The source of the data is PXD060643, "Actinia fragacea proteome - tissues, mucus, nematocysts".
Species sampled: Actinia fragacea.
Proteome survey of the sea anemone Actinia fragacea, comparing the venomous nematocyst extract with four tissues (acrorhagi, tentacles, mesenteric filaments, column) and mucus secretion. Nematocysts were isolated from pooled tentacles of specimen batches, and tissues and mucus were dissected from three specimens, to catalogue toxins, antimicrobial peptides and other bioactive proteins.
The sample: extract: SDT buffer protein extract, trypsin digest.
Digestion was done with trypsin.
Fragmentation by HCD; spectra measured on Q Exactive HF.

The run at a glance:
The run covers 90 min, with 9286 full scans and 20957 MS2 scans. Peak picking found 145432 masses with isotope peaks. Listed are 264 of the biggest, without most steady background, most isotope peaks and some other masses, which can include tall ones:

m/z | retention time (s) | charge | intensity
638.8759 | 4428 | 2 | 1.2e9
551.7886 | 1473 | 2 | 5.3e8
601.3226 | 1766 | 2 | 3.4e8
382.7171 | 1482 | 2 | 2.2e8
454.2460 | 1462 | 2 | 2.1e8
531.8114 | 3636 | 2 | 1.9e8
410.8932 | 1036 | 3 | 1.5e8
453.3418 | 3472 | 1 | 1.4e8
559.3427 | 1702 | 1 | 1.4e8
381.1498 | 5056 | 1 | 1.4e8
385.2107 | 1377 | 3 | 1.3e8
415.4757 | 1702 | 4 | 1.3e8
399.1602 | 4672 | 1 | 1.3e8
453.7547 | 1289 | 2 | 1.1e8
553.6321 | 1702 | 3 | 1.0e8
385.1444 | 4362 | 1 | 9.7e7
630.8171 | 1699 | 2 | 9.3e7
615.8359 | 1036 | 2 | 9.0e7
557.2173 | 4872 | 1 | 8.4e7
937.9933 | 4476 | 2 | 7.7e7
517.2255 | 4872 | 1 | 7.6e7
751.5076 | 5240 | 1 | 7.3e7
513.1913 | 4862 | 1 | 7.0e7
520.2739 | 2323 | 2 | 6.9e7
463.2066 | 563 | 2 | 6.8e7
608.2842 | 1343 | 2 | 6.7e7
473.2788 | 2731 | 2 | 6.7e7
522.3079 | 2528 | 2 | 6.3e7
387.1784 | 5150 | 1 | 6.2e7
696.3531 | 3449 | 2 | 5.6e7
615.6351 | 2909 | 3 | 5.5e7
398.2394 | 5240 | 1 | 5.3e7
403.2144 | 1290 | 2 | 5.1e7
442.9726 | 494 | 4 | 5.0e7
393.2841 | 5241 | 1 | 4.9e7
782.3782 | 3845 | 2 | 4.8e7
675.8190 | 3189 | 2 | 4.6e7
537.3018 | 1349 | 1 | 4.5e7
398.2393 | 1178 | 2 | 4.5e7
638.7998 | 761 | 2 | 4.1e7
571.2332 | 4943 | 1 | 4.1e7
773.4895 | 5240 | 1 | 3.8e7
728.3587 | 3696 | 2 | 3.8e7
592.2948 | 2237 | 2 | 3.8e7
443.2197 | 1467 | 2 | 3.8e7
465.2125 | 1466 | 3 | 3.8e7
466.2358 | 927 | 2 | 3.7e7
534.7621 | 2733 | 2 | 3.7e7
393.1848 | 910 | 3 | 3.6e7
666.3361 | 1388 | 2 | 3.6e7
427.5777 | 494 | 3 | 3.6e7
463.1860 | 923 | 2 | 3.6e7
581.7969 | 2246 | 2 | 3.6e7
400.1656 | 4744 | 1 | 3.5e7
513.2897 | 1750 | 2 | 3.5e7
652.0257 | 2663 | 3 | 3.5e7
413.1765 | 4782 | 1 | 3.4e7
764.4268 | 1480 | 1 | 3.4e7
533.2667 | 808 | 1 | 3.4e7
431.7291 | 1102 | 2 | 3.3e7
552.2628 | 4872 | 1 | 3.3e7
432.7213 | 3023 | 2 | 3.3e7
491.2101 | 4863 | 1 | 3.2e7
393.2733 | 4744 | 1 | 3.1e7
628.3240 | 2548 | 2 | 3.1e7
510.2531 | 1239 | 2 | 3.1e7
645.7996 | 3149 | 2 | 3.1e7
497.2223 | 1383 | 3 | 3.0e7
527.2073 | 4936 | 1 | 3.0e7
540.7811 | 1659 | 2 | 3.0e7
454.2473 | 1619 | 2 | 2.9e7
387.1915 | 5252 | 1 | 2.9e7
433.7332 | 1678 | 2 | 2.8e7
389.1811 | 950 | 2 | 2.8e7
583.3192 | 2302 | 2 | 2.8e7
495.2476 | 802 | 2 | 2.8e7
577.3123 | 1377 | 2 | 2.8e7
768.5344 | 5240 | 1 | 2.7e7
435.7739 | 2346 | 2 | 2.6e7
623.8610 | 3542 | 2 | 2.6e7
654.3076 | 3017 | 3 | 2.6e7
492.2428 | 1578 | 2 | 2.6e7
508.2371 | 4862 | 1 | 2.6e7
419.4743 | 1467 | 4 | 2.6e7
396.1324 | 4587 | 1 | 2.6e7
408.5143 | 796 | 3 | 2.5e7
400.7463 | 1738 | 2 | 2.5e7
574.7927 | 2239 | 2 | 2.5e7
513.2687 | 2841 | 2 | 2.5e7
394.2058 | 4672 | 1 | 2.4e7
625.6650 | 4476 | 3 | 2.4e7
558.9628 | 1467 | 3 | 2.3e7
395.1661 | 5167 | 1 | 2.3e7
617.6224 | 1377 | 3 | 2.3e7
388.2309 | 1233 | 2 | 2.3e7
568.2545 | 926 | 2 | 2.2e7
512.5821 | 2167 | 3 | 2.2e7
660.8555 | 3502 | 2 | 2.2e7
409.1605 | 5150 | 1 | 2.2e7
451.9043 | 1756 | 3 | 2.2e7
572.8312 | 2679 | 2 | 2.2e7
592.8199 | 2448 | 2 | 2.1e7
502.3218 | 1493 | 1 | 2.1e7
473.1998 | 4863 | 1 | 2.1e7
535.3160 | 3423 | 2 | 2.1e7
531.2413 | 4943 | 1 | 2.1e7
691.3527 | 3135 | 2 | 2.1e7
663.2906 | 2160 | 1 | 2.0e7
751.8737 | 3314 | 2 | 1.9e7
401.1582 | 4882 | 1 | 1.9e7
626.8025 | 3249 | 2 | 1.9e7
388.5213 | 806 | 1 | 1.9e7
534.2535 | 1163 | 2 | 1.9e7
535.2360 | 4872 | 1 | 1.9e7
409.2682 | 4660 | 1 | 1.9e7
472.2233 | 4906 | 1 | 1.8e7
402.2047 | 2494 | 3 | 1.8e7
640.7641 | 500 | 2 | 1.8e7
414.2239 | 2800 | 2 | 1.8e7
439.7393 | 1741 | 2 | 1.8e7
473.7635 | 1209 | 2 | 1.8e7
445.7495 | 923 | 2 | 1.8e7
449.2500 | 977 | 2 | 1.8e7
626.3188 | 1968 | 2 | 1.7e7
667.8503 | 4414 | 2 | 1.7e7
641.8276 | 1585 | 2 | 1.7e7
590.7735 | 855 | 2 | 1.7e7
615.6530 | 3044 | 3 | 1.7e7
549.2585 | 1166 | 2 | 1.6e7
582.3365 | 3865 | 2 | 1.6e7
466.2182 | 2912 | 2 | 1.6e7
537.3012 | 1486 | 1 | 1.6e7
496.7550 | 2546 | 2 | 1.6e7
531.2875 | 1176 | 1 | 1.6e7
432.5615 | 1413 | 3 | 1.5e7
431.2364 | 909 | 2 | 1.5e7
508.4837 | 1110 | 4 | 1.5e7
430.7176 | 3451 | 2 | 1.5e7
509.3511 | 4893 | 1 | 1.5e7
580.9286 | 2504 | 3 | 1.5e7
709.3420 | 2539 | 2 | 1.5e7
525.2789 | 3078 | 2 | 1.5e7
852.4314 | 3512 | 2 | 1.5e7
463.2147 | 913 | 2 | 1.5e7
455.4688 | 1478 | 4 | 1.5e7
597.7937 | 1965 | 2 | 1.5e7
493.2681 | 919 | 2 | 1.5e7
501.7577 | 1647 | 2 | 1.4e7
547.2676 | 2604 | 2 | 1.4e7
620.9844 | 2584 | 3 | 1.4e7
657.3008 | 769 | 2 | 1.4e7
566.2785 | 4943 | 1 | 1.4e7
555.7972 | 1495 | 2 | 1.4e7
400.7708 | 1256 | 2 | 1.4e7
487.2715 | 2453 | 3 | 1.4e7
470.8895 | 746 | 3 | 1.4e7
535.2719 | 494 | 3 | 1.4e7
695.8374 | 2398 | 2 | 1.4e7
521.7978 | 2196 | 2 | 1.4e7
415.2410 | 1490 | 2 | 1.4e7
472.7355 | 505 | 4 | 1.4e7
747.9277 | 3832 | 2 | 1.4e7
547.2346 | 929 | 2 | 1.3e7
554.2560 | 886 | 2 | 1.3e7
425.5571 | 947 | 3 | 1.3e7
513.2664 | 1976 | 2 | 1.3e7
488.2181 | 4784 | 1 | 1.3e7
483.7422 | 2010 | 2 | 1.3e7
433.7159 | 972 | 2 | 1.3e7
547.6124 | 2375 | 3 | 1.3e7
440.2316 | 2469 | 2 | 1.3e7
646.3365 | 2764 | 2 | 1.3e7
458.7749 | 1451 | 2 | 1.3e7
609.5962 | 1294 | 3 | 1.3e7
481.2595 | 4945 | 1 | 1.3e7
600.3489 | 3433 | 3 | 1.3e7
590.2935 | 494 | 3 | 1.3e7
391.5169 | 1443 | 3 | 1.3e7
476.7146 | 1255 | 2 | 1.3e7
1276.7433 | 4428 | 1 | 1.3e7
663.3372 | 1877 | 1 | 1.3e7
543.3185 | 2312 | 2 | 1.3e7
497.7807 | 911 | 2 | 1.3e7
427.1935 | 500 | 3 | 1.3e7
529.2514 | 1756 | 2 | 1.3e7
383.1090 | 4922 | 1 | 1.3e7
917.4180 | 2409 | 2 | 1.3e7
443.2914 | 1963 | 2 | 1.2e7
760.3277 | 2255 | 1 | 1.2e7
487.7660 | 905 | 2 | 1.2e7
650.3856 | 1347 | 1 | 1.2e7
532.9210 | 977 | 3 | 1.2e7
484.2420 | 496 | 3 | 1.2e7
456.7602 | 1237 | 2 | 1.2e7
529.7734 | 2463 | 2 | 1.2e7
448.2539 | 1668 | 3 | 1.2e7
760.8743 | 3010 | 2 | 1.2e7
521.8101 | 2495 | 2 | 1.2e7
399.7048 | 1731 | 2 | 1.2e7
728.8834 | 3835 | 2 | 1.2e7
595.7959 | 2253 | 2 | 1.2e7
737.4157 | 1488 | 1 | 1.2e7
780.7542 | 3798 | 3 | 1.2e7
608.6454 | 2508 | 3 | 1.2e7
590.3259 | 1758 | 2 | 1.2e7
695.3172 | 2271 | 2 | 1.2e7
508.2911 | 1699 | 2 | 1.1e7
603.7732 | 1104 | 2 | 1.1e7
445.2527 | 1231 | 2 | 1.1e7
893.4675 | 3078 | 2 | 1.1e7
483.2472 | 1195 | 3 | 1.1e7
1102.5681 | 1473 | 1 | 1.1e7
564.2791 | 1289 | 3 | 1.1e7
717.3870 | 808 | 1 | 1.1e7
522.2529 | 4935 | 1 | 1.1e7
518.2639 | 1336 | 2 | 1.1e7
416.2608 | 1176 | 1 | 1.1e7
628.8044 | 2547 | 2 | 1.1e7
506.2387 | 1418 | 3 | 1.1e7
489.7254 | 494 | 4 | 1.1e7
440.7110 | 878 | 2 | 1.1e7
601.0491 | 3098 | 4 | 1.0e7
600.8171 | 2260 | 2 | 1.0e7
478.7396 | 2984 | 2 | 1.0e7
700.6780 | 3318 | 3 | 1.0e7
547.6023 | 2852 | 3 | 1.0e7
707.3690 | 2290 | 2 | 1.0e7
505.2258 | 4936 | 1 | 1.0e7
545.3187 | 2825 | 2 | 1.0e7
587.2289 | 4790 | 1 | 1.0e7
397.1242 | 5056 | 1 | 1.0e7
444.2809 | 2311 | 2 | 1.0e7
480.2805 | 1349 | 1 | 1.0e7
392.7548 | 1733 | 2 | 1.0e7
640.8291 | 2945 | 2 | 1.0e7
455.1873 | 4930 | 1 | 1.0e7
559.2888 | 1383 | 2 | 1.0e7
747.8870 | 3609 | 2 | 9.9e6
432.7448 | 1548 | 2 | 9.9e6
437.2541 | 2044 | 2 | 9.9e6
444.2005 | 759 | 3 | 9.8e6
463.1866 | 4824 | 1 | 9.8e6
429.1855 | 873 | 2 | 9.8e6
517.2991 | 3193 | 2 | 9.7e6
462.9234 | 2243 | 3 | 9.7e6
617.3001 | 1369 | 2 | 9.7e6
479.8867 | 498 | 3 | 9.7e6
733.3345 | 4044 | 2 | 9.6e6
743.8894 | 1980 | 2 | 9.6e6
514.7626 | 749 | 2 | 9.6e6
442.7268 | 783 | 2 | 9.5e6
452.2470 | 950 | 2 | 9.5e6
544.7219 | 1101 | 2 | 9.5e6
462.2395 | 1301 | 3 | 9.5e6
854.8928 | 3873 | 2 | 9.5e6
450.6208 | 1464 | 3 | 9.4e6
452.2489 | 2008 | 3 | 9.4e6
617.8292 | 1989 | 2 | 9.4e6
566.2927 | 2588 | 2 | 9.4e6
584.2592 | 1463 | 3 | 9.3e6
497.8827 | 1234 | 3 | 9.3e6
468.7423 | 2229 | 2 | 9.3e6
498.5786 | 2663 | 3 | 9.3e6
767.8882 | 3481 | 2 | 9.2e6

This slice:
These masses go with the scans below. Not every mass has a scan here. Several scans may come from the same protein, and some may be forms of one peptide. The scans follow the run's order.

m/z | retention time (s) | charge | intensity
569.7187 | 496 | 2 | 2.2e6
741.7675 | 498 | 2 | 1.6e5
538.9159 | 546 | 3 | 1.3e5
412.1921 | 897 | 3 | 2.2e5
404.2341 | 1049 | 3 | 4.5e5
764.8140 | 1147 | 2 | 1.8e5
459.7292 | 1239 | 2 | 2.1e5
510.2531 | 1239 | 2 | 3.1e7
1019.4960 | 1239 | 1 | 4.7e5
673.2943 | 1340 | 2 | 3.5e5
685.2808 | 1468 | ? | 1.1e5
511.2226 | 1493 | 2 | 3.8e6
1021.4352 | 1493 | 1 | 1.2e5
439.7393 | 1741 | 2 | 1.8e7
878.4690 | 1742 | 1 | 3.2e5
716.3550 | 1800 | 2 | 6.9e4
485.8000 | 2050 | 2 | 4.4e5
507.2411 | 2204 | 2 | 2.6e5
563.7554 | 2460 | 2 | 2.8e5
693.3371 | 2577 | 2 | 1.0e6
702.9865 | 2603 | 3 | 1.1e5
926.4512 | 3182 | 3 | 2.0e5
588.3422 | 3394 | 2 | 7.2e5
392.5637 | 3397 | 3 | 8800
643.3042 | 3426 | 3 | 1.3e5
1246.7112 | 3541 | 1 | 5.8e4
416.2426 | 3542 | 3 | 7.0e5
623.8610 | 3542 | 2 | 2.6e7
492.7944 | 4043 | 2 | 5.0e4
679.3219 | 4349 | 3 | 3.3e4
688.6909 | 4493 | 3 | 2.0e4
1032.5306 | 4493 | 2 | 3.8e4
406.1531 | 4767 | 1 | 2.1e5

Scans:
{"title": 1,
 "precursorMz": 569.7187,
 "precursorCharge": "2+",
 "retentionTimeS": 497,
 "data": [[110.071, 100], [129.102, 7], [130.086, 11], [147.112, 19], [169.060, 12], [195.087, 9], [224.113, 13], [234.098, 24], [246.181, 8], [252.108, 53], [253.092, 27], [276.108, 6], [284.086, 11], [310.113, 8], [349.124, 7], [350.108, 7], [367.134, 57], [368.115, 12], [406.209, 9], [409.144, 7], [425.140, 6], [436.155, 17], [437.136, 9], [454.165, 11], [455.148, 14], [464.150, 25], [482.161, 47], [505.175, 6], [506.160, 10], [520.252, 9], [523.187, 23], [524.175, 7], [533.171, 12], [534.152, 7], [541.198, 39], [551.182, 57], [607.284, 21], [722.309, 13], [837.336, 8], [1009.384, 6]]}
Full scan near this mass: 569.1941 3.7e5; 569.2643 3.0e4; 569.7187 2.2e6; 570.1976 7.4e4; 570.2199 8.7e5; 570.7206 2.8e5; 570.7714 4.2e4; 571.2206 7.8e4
Peptide candidates:
1. EGDDN[+0.9840]SNC[+57.0215]VK | 99%
Assigned peaks: y5 = 607.284, y1 = 147.112, y6 = 722.309, b2-H2O = 169.060, y1-NH3 = 130.086, b3-H2O = 284.086, y4 = 520.252, y3 = 406.209, y2 = 246.181, y7 = 837.336, y1-H2O = 129.102, y9 = 1009.384

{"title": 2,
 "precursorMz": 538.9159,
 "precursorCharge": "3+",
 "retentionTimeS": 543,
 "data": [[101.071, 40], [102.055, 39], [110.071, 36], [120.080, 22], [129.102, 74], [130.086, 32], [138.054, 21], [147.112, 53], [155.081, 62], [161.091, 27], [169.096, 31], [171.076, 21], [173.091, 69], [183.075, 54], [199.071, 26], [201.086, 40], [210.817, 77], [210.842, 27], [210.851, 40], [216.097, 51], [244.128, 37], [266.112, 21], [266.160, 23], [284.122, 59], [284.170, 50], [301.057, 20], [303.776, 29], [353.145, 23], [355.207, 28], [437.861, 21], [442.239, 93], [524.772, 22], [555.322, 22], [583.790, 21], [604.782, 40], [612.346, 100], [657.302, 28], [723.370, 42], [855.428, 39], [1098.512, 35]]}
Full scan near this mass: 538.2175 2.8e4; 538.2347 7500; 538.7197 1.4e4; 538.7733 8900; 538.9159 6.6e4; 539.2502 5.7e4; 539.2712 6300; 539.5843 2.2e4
Peptide candidates:
1. EATSQENDQGISAHK | 99%
Assigned peaks: y6 = 612.346, y4 = 442.239, y1-H2O = 129.102, a2 = 173.091, b3-H2O = 284.122, b2-H2O = 183.075, y1 = 147.112, int SQ = 216.097, y2 = 284.170, y7-NH3 = 723.370, y11-H2O^2+ = 604.782, immonium Q = 101.071, b2 = 201.086, y8 = 855.428, a1 = 102.055, immonium H = 110.071, y10 = 1098.512, y1-NH3 = 130.086, y12^2+ = 657.302, y3 = 355.207, y2-H2O = 266.160, y5 = 555.322

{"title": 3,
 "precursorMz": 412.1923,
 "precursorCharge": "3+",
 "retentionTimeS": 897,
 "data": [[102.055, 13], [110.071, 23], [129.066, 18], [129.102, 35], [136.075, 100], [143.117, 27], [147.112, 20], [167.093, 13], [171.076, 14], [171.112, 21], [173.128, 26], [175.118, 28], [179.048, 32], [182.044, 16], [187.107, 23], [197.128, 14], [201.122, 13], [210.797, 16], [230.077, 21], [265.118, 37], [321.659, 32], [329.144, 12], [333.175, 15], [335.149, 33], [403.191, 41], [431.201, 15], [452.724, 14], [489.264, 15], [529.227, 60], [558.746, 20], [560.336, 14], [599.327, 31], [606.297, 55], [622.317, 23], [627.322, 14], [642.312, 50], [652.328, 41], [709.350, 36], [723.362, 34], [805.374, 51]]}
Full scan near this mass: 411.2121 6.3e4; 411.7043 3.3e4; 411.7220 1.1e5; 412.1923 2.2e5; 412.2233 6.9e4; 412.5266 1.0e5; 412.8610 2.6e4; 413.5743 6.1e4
Peptide candidates:
1. TNDVYLH[+57.0215]C[+57.0215]R | 90%
Assigned peaks: immonium Y = 136.075, y3 = 529.227, y5 = 805.374, y4 = 642.312, y5^2+ = 403.191, y3^2+ = 265.118, y2 = 335.149, y4^2+ = 321.659, y1 = 175.118, immonium H = 110.071, int ND = 230.077, y8-NH3^2+ = 558.746, y6^2+ = 452.724, int NDV = 329.144

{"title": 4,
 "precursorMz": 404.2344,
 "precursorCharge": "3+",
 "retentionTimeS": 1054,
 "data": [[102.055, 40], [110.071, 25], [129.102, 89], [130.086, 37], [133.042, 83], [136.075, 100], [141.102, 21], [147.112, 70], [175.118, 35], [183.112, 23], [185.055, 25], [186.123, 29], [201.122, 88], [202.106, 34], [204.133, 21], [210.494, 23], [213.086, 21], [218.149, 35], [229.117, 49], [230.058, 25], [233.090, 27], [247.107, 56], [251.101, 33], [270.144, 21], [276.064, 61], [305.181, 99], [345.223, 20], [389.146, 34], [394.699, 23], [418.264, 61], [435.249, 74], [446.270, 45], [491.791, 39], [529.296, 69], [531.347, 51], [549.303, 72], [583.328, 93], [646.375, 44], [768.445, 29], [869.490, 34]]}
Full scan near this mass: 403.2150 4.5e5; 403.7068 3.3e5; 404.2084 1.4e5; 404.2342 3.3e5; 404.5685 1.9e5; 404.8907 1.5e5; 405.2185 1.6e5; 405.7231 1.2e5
Peptide candidates:
1. LDITK[+57.0215]HTGIR | 90%
Assigned peaks: y5 = 583.328, a2 = 201.122, y7^2+ = 435.249, y9^2+ = 549.303, b2 = 229.117, y4 = 446.270, y8^2+ = 491.791, y1 = 175.118, y7 = 869.490, y6 = 768.445, immonium H = 110.071, y3 = 345.223

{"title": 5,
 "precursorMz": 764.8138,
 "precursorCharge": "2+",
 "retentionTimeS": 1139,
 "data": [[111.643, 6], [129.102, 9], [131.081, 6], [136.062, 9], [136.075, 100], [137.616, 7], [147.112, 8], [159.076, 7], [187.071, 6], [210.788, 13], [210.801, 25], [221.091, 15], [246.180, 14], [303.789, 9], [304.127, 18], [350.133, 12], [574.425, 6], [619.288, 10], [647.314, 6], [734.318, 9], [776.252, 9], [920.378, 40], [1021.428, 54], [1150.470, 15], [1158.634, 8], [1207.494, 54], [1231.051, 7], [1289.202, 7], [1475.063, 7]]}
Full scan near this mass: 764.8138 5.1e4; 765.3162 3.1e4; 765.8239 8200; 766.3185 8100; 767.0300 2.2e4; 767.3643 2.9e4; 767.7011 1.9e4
Peptide candidates:
1. GTYGETGEDDEEVK | 99%
Assigned peaks: immonium Y = 136.075, y11 = 1207.494, y9 = 1021.428, y8 = 920.378, b3-H2O = 304.127, int YG = 221.091, y10 = 1150.470, y2 = 246.180, int YGE = 350.133, y5 = 619.288, y6 = 734.318, y1-H2O = 129.102, y1 = 147.112, b2 = 159.076, int GE = 187.071, a2 = 131.081

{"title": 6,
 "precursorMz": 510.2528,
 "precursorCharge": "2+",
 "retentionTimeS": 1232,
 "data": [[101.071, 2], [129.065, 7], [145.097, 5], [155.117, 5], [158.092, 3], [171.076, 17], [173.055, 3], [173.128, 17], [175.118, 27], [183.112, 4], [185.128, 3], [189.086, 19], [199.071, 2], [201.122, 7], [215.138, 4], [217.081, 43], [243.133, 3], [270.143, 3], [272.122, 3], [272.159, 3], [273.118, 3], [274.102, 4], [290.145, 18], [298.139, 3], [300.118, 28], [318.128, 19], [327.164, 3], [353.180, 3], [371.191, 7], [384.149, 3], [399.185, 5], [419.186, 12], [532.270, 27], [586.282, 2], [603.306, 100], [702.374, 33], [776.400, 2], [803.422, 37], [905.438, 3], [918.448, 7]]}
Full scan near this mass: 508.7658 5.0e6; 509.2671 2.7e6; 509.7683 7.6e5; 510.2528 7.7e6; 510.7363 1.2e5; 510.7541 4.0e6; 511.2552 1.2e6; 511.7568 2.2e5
Peptide candidates:
1. TDTVALEDR | 99%
Assigned peaks: y5 = 603.306, b2 = 217.081, y7 = 803.422, y6 = 702.374, b3-H2O = 300.118, y1 = 175.118, y4 = 532.270, a2 = 189.086, b3 = 318.128, y2 = 290.145, int TV-CO = 173.128, y3 = 419.186, y8 = 918.448, int TV = 201.122, b4-H2O = 399.185, int TV-H2O = 183.112, int LE-CO = 215.138, int TVA = 272.159, int LE = 243.133, y1-NH3 = 158.092, y2-NH3 = 273.118, int AL = 185.128, y5-NH3 = 586.282, b2-H2O = 199.071

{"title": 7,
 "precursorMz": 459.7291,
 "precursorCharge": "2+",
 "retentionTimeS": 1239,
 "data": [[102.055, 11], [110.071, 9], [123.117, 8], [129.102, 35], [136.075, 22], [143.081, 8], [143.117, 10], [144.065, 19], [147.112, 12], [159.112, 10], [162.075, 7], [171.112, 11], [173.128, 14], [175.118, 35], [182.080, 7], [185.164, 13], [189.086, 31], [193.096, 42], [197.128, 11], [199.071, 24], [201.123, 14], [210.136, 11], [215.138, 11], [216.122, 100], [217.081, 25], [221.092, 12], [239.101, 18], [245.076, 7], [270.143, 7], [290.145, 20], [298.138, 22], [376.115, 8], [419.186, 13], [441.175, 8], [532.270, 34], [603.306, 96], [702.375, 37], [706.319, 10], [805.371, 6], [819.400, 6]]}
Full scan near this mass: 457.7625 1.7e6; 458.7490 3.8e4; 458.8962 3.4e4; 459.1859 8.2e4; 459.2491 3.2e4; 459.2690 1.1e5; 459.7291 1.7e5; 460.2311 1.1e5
Relative to scan 6, this peptide measures about 101.05 Da lighter. The two peak together, so the shorter may have broken off the longer in the ion source. The peaks in common include scan 6's y1, y2, y3, y4, y5 and y6. Shifted by that mass: that scan's b3 to 217.081 (b2 here).
Peptide candidates:
1. DTVALEDR | 99%
Assigned peaks: y5 = 603.306, y6 = 702.375, y1 = 175.118, y4 = 532.270, a2 = 189.086, b2 = 217.081, b2-H2O = 199.071, b3-H2O = 298.138, y2 = 290.145, int TV-CO = 173.128, int TV = 201.123, y3 = 419.186, int VA = 171.112, immonium E = 102.055, int VA-CO = 143.117, int ED = 245.076

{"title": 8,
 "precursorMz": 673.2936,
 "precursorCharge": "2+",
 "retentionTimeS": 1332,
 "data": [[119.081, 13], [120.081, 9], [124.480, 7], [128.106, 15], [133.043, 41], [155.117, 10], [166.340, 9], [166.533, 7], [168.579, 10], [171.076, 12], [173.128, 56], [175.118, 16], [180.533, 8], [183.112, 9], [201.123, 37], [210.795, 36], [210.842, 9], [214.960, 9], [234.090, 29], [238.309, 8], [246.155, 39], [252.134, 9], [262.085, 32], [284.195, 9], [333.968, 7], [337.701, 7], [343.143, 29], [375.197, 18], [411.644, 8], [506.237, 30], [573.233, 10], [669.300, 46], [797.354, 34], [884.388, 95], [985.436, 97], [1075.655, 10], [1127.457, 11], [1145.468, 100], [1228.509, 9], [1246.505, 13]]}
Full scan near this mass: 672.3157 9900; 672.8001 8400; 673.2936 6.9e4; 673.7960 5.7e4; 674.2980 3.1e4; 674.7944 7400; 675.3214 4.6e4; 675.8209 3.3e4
Peptide candidates:
1. VTC[+57.0215]TSQYMEAR | 99%
Assigned peaks: y9 = 1145.468, y8 = 985.436, y7 = 884.388, a2 = 173.128, y5 = 669.300, immonium C(cam) = 133.043, y2 = 246.155, b2 = 201.123, y6 = 797.354, int TC[+57.0215] = 262.085, y4 = 506.237, b3-H2O = 343.143, int TC[+57.0215]-CO = 234.090, y3 = 375.197, y1 = 175.118, y10 = 1246.505, y9-H2O = 1127.457, y9^2+ = 573.233, y10-H2O = 1228.509, b2-H2O = 183.112

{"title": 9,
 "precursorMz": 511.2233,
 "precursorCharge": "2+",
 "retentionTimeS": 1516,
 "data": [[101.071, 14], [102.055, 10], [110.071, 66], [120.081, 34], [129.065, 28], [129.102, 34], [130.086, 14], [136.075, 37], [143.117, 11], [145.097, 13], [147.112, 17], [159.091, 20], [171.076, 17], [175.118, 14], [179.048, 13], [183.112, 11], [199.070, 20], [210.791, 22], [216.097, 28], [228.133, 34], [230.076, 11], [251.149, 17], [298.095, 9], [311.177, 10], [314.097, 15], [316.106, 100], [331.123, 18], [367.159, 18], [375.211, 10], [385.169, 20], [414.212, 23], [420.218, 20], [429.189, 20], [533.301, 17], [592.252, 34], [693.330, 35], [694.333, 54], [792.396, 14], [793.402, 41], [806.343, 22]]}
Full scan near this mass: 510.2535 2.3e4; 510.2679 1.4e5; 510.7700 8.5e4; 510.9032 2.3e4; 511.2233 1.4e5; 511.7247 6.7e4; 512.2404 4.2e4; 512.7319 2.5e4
Relative to scan 3, this peptide measures about 213.12 Da lighter. Shifted by that mass: scan 3's y3 to 316.106 (y2 here), y4 to 429.189 (y3 here), y5 to 592.252 (y4 here).
Peptide candidates:
1. TNDVYLHC[+57.0215] | 99%
Assigned peaks: y2 = 316.106, immonium H = 110.071, immonium Y = 136.075, y4 = 592.252, b2 = 216.097, int YLH = 414.212, y6 = 806.343, y3 = 429.189, b2-NH3 = 199.070, b3 = 331.123, b3-NH3 = 314.097, y1 = 179.048, y2-H2O = 298.095

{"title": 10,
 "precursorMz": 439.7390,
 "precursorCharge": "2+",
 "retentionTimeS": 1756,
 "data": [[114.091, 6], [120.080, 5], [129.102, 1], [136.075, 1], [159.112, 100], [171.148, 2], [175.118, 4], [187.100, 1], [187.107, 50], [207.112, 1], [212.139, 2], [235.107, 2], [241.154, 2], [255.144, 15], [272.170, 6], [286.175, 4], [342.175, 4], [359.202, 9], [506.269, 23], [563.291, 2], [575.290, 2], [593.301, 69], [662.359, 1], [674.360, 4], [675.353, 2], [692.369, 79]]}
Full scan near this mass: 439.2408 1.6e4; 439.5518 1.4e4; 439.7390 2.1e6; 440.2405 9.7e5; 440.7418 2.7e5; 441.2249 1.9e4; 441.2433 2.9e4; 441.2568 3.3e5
Peptide candidates:
1. SVVSFSPR | 99%
Assigned peaks: a2 = 159.112, y6 = 692.369, y5 = 593.301, b2 = 187.107, y4 = 506.269, y2-NH3 = 255.144, y3 = 359.202, y2 = 272.170, immonium F = 120.080, y3-NH3 = 342.175, y6-H2O = 674.360, y1 = 175.118, b3 = 286.175, y5-H2O = 575.290, int SF = 235.107, int SF-CO = 207.112

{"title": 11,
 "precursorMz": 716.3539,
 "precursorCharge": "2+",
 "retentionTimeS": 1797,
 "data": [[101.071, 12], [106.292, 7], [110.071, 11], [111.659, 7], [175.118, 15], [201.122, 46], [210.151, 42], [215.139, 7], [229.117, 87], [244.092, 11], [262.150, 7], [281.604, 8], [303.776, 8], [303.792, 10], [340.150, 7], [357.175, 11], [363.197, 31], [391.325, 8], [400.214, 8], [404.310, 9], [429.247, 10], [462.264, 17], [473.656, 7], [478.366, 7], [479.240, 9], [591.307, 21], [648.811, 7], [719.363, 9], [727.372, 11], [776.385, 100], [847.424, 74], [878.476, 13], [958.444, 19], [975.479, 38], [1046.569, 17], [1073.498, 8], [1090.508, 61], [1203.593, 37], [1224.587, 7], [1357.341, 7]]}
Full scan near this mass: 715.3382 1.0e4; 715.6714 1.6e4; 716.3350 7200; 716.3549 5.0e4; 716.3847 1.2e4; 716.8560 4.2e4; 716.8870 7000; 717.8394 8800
Peptide candidates:
1. VELDQAGQEVTSR | 99%
Assigned peaks: y7 = 776.385, b2 = 229.117, y8 = 847.424, y10 = 1090.508, a2 = 201.122, y9 = 975.479, y11 = 1203.593, y3 = 363.197, y5 = 591.307, y4 = 462.264, y1 = 175.118, immonium Q = 101.071, int DQ = 244.092, int LDQ = 357.175, y6 = 719.363, y9-H2O^2+ = 479.240, y2 = 262.150

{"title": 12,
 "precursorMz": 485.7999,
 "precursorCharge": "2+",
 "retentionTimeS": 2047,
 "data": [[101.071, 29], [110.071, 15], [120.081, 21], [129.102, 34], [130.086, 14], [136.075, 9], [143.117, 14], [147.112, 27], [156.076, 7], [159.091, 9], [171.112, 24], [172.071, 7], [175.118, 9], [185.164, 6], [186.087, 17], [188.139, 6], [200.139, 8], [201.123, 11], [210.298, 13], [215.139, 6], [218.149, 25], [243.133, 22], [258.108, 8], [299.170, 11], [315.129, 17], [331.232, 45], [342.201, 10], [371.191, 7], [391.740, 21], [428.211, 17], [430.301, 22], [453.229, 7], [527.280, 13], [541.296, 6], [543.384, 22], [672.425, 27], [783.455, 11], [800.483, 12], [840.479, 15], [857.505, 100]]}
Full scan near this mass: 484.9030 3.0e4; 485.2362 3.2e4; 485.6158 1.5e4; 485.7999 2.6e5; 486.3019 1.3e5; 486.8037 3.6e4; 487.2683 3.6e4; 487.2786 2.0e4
Peptide candidates:
1. IGQELVLAK | 99%
Assigned peaks: y8 = 857.505, y3 = 331.232, y1-H2O = 129.102, immonium Q = 101.071, y1 = 147.112, y6 = 672.425, y2 = 218.149, b2 = 171.112, int EL = 243.133, y5 = 543.384, y4 = 430.301, y7-H2O^2+ = 391.740, b4 = 428.211, int GQE = 315.129, int GQ = 186.087, y8-NH3 = 840.479, a2 = 143.117, y1-NH3 = 130.086, y7 = 800.483, b3 = 299.170, y7-NH3 = 783.455, y2-NH3 = 201.123, int ELV = 342.201, int QE = 258.108, y2-H2O = 200.139, int QEL = 371.191, int EL-CO = 215.139, b5 = 541.296

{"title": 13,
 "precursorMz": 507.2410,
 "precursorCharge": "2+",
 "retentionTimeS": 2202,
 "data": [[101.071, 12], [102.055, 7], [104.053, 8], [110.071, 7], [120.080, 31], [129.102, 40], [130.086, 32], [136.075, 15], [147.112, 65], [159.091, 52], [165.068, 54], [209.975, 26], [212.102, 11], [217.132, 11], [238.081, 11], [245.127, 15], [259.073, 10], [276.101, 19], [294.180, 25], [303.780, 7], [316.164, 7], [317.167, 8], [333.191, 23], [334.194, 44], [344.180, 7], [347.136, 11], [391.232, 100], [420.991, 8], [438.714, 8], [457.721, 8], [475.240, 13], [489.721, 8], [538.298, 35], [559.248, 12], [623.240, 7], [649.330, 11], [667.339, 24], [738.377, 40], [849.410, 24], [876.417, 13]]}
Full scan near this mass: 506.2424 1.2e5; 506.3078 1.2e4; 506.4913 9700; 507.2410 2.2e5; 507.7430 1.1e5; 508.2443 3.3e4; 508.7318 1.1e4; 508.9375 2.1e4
Peptide candidates:
1. M[+15.9949]QAEFPFK | 99%
Assigned peaks: y3 = 391.232, y1 = 147.112, y6 = 738.377, y1-H2O = 129.102, y4 = 538.298, y1-NH3 = 130.086, immonium F = 120.080, y2 = 294.180, y7-NH3 = 849.410, y5 = 667.339, b2 = 276.101, int FP = 245.127, parent-CH4SO^2+ = 475.240, immonium Q = 101.071, b5-CH4SO = 559.248, int FP-CO = 217.132, y5-H2O = 649.330, b3 = 347.136, b2-CH4SO = 212.102, b2-NH3 = 259.073, immonium M = 104.053, b5 = 623.240, immonium E = 102.055

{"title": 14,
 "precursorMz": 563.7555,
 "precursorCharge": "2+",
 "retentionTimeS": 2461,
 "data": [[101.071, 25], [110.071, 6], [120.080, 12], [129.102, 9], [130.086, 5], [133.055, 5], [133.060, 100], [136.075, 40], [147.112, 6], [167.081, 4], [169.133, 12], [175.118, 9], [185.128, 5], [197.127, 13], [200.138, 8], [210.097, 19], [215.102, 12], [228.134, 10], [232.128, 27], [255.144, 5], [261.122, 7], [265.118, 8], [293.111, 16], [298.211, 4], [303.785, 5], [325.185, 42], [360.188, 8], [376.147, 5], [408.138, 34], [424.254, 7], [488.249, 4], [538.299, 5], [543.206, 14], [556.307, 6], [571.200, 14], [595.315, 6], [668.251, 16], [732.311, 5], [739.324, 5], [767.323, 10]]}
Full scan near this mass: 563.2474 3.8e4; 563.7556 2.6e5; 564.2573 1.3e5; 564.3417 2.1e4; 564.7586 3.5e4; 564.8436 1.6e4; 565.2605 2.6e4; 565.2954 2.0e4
Peptide candidates:
1. YEDYPVQVN | 99%
Assigned peaks: y1 = 133.060, int PVQ = 325.185, immonium Y = 136.075, b3 = 408.138, y2 = 232.128, immonium Q = 101.071, b2 = 293.111, b5 = 668.251, b4 = 571.200, a4 = 543.206, int PV = 197.127, y2-NH3 = 215.102, int PV-CO = 169.133, int VQ = 228.134, b6 = 767.323, y3 = 360.188, a2 = 265.118, int VQ-CO = 200.138, int PVQV = 424.254, int YP = 261.122, y5 = 556.307, int DYP = 376.147, a6 = 739.324, int YPVQ = 488.249

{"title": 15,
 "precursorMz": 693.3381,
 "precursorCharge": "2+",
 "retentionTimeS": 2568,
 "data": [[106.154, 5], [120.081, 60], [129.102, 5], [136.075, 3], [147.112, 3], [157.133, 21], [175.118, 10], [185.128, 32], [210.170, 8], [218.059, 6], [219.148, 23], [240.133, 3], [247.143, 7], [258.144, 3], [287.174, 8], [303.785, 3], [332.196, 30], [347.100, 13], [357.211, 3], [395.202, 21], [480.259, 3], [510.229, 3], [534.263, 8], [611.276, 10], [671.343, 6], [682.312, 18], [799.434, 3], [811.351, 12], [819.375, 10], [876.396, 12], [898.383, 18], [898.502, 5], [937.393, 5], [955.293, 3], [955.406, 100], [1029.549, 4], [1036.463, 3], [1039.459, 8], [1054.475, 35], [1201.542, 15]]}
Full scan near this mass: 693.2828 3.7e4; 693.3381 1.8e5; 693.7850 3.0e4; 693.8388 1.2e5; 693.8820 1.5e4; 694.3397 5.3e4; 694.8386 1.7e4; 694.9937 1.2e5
Peptide candidates:
1. ALFVGSEATDYGR | 99%
Assigned peaks: y9 = 955.406, immonium F = 120.081, y10 = 1054.475, b2 = 185.128, b3 = 332.196, int FV-CO = 219.148, a2 = 157.133, y3 = 395.202, y8 = 898.383, y6 = 682.312, y11 = 1201.542, y7 = 811.351, y1 = 175.118, y5 = 611.276, int FV = 247.143, y9-H2O = 937.393, y4 = 510.229, immonium Y = 136.075, y10-H2O = 1036.463

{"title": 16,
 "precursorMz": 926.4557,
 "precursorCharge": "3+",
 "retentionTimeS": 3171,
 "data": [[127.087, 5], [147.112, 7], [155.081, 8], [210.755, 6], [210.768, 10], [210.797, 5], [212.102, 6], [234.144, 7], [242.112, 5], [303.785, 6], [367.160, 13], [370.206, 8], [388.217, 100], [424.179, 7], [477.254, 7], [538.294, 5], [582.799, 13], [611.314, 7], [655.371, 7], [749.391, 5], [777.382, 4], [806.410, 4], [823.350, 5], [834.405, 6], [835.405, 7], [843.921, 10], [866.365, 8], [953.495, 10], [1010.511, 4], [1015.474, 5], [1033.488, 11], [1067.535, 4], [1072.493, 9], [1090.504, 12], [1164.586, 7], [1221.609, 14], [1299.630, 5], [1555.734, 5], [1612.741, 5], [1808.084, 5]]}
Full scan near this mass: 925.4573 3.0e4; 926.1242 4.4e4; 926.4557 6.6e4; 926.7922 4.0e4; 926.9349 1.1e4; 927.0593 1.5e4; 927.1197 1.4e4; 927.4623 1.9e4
Peptide candidates:
1. GPSGPP[+15.9949]GSNGPLGPPGDVGPGGPSGGPGLPGSK | 30%
2. other | 70%
Assigned peaks: y4 = 388.217, y15 = 1221.609, int PPGD = 367.160, y14^2+ = 582.799, y11 = 953.495, y20^2+ = 843.921, y4-H2O = 370.206, b2 = 155.081, y15^2+ = 611.314, y7 = 655.371, y20-NH3^2+ = 835.405, y1 = 147.112, y2 = 234.144, y11^2+ = 477.254, y14 = 1164.586, int GPG = 212.102, a2 = 127.087, b3 = 242.112, y12 = 1010.511, y13 = 1067.535

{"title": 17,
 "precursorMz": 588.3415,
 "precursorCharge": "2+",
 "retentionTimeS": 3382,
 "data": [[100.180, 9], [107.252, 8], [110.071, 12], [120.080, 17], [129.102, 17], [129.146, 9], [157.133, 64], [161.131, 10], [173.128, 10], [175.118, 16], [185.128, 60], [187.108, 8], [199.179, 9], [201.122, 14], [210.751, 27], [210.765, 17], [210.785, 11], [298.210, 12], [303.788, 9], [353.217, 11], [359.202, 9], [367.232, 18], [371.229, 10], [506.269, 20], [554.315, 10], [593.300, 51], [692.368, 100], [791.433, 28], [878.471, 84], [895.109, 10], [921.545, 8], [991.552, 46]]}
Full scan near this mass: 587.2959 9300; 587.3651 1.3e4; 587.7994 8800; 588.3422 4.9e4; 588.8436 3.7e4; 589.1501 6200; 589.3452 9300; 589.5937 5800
Compared with scan 10, the neutral mass is about 297.21 Da heavier. Shared peaks include scan 10's y1, y3, y4, y5 and y6.
Peptide candidates:
1. AILSVVSFSPR | 99%
Assigned peaks: y6 = 692.368, y8 = 878.471, a2 = 157.133, b2 = 185.128, y5 = 593.300, y9 = 991.552, y7 = 791.433, y4 = 506.269, b4-H2O = 367.232, immonium F = 120.080, y1 = 175.118, int LS = 201.122, b3 = 298.210, int LS-CO = 173.128, y3 = 359.202, int SV = 187.108

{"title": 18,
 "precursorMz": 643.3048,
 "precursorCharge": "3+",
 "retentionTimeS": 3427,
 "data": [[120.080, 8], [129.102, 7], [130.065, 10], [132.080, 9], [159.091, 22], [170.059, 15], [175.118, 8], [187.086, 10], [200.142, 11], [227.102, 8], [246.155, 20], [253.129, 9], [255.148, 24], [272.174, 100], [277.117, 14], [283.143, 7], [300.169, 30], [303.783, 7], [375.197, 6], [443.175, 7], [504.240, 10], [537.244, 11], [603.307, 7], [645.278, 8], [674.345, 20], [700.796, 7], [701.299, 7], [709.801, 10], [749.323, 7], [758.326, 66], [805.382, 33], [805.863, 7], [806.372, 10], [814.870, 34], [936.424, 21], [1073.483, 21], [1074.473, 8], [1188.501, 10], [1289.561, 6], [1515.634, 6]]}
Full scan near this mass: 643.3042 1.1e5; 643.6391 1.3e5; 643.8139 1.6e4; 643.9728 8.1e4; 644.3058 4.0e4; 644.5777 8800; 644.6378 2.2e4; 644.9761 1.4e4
Peptide candidates:
1. WILPETDHMMAVEEAR | 99%
Assigned peaks: a2 = 272.174, y13^2+ = 758.326, y14^2+ = 814.870, y7 = 805.382, b2 = 300.169, immonium W = 159.091, y9 = 1073.483, y8 = 936.424, y6 = 674.345, y2 = 246.155, y9^2+ = 537.244, y12^2+ = 709.801, y4 = 504.240, y10 = 1188.501, y1 = 175.118, y11^2+ = 645.278, int PE = 227.102, y12-H2O^2+ iso1 = 701.299, y14-H2O^2+ = 805.863, y12-H2O^2+ = 700.796, y13-H2O^2+ = 749.323, y5 = 603.307, int PETD = 443.175, y3 = 375.197, y11 = 1289.561

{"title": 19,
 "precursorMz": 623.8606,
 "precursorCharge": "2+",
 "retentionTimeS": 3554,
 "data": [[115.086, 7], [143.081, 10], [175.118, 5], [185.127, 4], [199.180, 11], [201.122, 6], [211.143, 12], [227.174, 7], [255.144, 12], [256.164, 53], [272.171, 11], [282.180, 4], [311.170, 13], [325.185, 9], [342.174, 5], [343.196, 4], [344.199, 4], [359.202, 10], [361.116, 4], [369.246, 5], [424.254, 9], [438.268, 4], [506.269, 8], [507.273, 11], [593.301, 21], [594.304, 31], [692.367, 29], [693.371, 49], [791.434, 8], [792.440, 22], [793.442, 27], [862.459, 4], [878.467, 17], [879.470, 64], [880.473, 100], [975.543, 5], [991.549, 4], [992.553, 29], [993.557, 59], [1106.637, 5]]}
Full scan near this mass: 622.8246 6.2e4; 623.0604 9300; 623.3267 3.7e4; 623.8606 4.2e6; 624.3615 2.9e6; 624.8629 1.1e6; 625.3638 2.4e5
Relative to scan 17, the neutral mass is about 71.04 Da heavier. Shared peaks include that scan's y1, y3, y4, y5, y6, y7, y8 and y9. Moved by the same mass: that scan's b2 to 256.164 (b3 here), b3 to 369.246 (b4 here).
Peptide candidates:
1. AAILSVVSFSPR | 99%
Assigned peaks: b3 = 256.164, y6 = 692.367, y5 = 593.301, y8 = 878.467, y2-NH3 = 255.144, y2 = 272.171, b2 = 143.081, y3 = 359.202, y7 = 791.434, y4 = 506.269, a2 = 115.086, y3-NH3 = 342.174, y1 = 175.118, b4 = 369.246, b10 = 975.543, b5-H2O = 438.268, y9 = 991.549

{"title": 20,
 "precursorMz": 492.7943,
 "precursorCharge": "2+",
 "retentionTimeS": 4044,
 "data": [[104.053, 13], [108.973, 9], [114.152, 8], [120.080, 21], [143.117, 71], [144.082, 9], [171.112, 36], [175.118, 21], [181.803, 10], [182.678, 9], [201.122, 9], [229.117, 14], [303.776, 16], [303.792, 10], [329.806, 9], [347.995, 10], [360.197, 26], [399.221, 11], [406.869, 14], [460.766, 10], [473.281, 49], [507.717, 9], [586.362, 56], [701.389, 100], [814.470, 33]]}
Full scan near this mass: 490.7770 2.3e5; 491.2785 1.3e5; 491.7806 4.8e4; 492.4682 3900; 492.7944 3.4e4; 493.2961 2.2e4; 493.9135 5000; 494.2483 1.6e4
Peptide candidates:
1. GLLDLLANR | 99%
Assigned peaks: y6 = 701.389, a2 = 143.117, y5 = 586.362, y4 = 473.281, b2 = 171.112, y7 = 814.470, y3 = 360.197, y1 = 175.118, int LD = 229.117, b4 = 399.221, int LD-CO = 201.122

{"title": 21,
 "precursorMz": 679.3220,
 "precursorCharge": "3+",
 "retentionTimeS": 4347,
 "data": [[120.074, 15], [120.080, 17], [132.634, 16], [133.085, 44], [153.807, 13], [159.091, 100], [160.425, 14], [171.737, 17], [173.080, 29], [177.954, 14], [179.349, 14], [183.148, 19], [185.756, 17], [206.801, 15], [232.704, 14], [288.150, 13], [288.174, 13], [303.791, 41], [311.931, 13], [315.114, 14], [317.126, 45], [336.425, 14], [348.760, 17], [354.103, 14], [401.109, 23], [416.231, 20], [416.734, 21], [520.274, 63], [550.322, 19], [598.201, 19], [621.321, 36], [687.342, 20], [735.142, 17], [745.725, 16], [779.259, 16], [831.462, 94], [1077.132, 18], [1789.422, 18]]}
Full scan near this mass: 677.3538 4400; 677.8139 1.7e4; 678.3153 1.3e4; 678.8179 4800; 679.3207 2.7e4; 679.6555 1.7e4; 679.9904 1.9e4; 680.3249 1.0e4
Peptide candidates:
1. C[+57.0215]GVIGEVGC[+57.0215]SWPLTPFEK | 60%
2. other | 40%
Assigned peaks: immonium W = 159.091, y7 = 831.462, y4 = 520.274, b3 = 317.126, y5 = 621.321, y7^2+ iso1 = 416.734, y7^2+ = 416.231, immonium F = 120.080

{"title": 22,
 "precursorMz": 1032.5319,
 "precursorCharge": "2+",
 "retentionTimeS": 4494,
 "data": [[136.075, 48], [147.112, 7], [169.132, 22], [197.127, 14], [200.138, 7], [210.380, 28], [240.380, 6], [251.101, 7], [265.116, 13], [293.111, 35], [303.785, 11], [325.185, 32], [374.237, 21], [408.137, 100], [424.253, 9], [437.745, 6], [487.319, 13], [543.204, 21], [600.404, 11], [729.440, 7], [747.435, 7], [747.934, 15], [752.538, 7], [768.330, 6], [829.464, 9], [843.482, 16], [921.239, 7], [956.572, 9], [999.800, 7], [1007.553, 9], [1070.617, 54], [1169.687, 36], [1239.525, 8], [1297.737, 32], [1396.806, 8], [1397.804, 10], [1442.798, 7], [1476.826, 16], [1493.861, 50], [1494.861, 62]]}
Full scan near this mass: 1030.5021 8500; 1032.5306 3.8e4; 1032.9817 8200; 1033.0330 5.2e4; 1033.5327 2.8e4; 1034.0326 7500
Against scan 14, the neutral mass is about 937.55 Da heavier. Recurring here: scan 14's b2 and b3. Shifted by that mass: that scan's y1 to 1070.617 (y9 here), y2 to 1169.687 (y10 here), y3 to 1297.737 (y11 here), y5 to 1493.861 (y13 here).
Peptide candidates:
1. YEDYPVQVNLNELLNIK | 99%
Assigned peaks: b3 = 408.137, y13 iso1 = 1494.861, y9 = 1070.617, y13 = 1493.861, immonium Y = 136.075, y10 = 1169.687, b2 = 293.111, y11 = 1297.737, int PVQ = 325.185, int PV-CO = 169.132, y3 = 374.237, y7 = 843.482, y13-NH3 = 1476.826, int PV = 197.127, y4 = 487.319, a2 = 265.116, y5 = 600.404, y12 iso1 = 1397.804, y8 = 956.572, int PVQV = 424.253, y12 = 1396.806, y13^2+ = 747.435, y6 = 729.440, y1 = 147.112

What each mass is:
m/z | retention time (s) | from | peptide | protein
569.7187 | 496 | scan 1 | EGDDN[+0.9840]SNC[+57.0215]VK | ZP domain-containing protein-like (A0A6P8H8V9)
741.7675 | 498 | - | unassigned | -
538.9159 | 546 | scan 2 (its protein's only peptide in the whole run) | EATSQENDQGISAHK | peptidylprolyl isomerase (A0A6P8J4C0) (rests on one peptide)
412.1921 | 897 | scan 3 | TNDVYLH[+57.0215]C[+57.0215]R | ZP domain-containing protein-like (A0A6P8H8V9)
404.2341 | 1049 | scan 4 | LDITK[+57.0215]HTGIR | ZP domain-containing protein-like (A0A6P8H8V9)
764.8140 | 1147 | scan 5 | GTYGETGEDDEEVK | Reticulocalbin-3 (A0A6P8HQ76)
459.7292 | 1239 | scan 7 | DTVALEDR | ZP domain-containing protein-like (A0A6P8H8V9)
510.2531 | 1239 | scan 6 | TDTVALEDR | ZP domain-containing protein-like (A0A6P8H8V9)
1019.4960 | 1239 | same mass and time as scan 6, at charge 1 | TDTVALEDR | ZP domain-containing protein-like (A0A6P8H8V9)
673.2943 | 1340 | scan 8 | VTC[+57.0215]TSQYMEAR | ZP domain-containing protein-like (A0A6P8H8V9)
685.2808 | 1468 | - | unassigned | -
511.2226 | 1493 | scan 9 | TNDVYLHC[+57.0215] | ZP domain-containing protein-like (A0A6P8H8V9)
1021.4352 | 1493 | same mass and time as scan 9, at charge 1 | TNDVYLHC[+57.0215] | ZP domain-containing protein-like (A0A6P8H8V9)
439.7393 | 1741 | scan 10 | SVVSFSPR | ZP domain-containing protein-like (A0A6P8H8V9)
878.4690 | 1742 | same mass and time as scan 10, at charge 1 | SVVSFSPR | ZP domain-containing protein-like (A0A6P8H8V9)
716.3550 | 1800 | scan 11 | VELDQAGQEVTSR | Hemicentin-2-like (A0A6P8J9T6)
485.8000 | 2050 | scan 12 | IGQELVLAK | Charged multivesicular body protein 4b-like (A0A6P8IEC3)
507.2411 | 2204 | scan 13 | M[+15.9949]QAEFPFK | ZP domain-containing protein-like (A0A6P8H8V9)
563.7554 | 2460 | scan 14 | YEDYPVQVN | ZP domain-containing protein-like (A0A6P8H8V9)
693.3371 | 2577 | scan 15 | ALFVGSEATDYGR | Reticulocalbin-3 (A0A6P8HQ76)
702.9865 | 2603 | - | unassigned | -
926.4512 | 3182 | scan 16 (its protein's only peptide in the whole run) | GPSGPP[+15.9949]GSNGPLGPPGDVGPGGPSGGPGLPGSK (only a guess) | Collagen alpha-1(I) chain-like (A0A6P8HLZ0), if the peptide is right (rests on one peptide)
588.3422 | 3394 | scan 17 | AILSVVSFSPR | ZP domain-containing protein-like (A0A6P8H8V9)
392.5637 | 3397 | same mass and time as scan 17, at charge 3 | AILSVVSFSPR | ZP domain-containing protein-like (A0A6P8H8V9)
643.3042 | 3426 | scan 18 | WILPETDHMMAVEEAR | Reticulocalbin-3 (A0A6P8HQ76)
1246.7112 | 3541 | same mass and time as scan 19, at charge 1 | AAILSVVSFSPR | ZP domain-containing protein-like (A0A6P8H8V9)
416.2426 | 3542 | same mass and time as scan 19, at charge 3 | AAILSVVSFSPR | ZP domain-containing protein-like (A0A6P8H8V9)
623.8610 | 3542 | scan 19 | AAILSVVSFSPR | ZP domain-containing protein-like (A0A6P8H8V9)
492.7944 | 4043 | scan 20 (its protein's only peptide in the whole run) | GLLDLLANR | Uncharacterized protein C05D11.1-like (A0A6P8HX83) (rests on one peptide)
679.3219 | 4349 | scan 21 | C[+57.0215]GVIGEVGC[+57.0215]SWPLTPFEK (uncertain) | Phosphotriesterase-related protein-like (A0A6P8H7Q8), if the peptide is right
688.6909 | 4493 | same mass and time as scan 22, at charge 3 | YEDYPVQVNLNELLNIK | ZP domain-containing protein-like (A0A6P8H8V9)
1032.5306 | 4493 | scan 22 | YEDYPVQVNLNELLNIK | ZP domain-containing protein-like (A0A6P8H8V9)
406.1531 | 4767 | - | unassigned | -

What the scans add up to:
- Scans 1, 3, 4, 6, 7, 8, 9, 10, 13, 14, 17, 19 and 22: 13 peptides of ZP domain-containing protein-like (LOC116286477, A0A6P8H8V9, Actinia tenebrosa). These scans cover residues 51-80, 135-142, 148-159, 189-205, 275-283 and 289-298 of its 392 residues.
- Scans 5, 15 and 18: 3 peptides of Reticulocalbin-3 (LOC116294961, A0A6P8HQ76, Actinia tenebrosa). These scans cover residues 133-146, 252-267 and 291-303 of its 310 residues.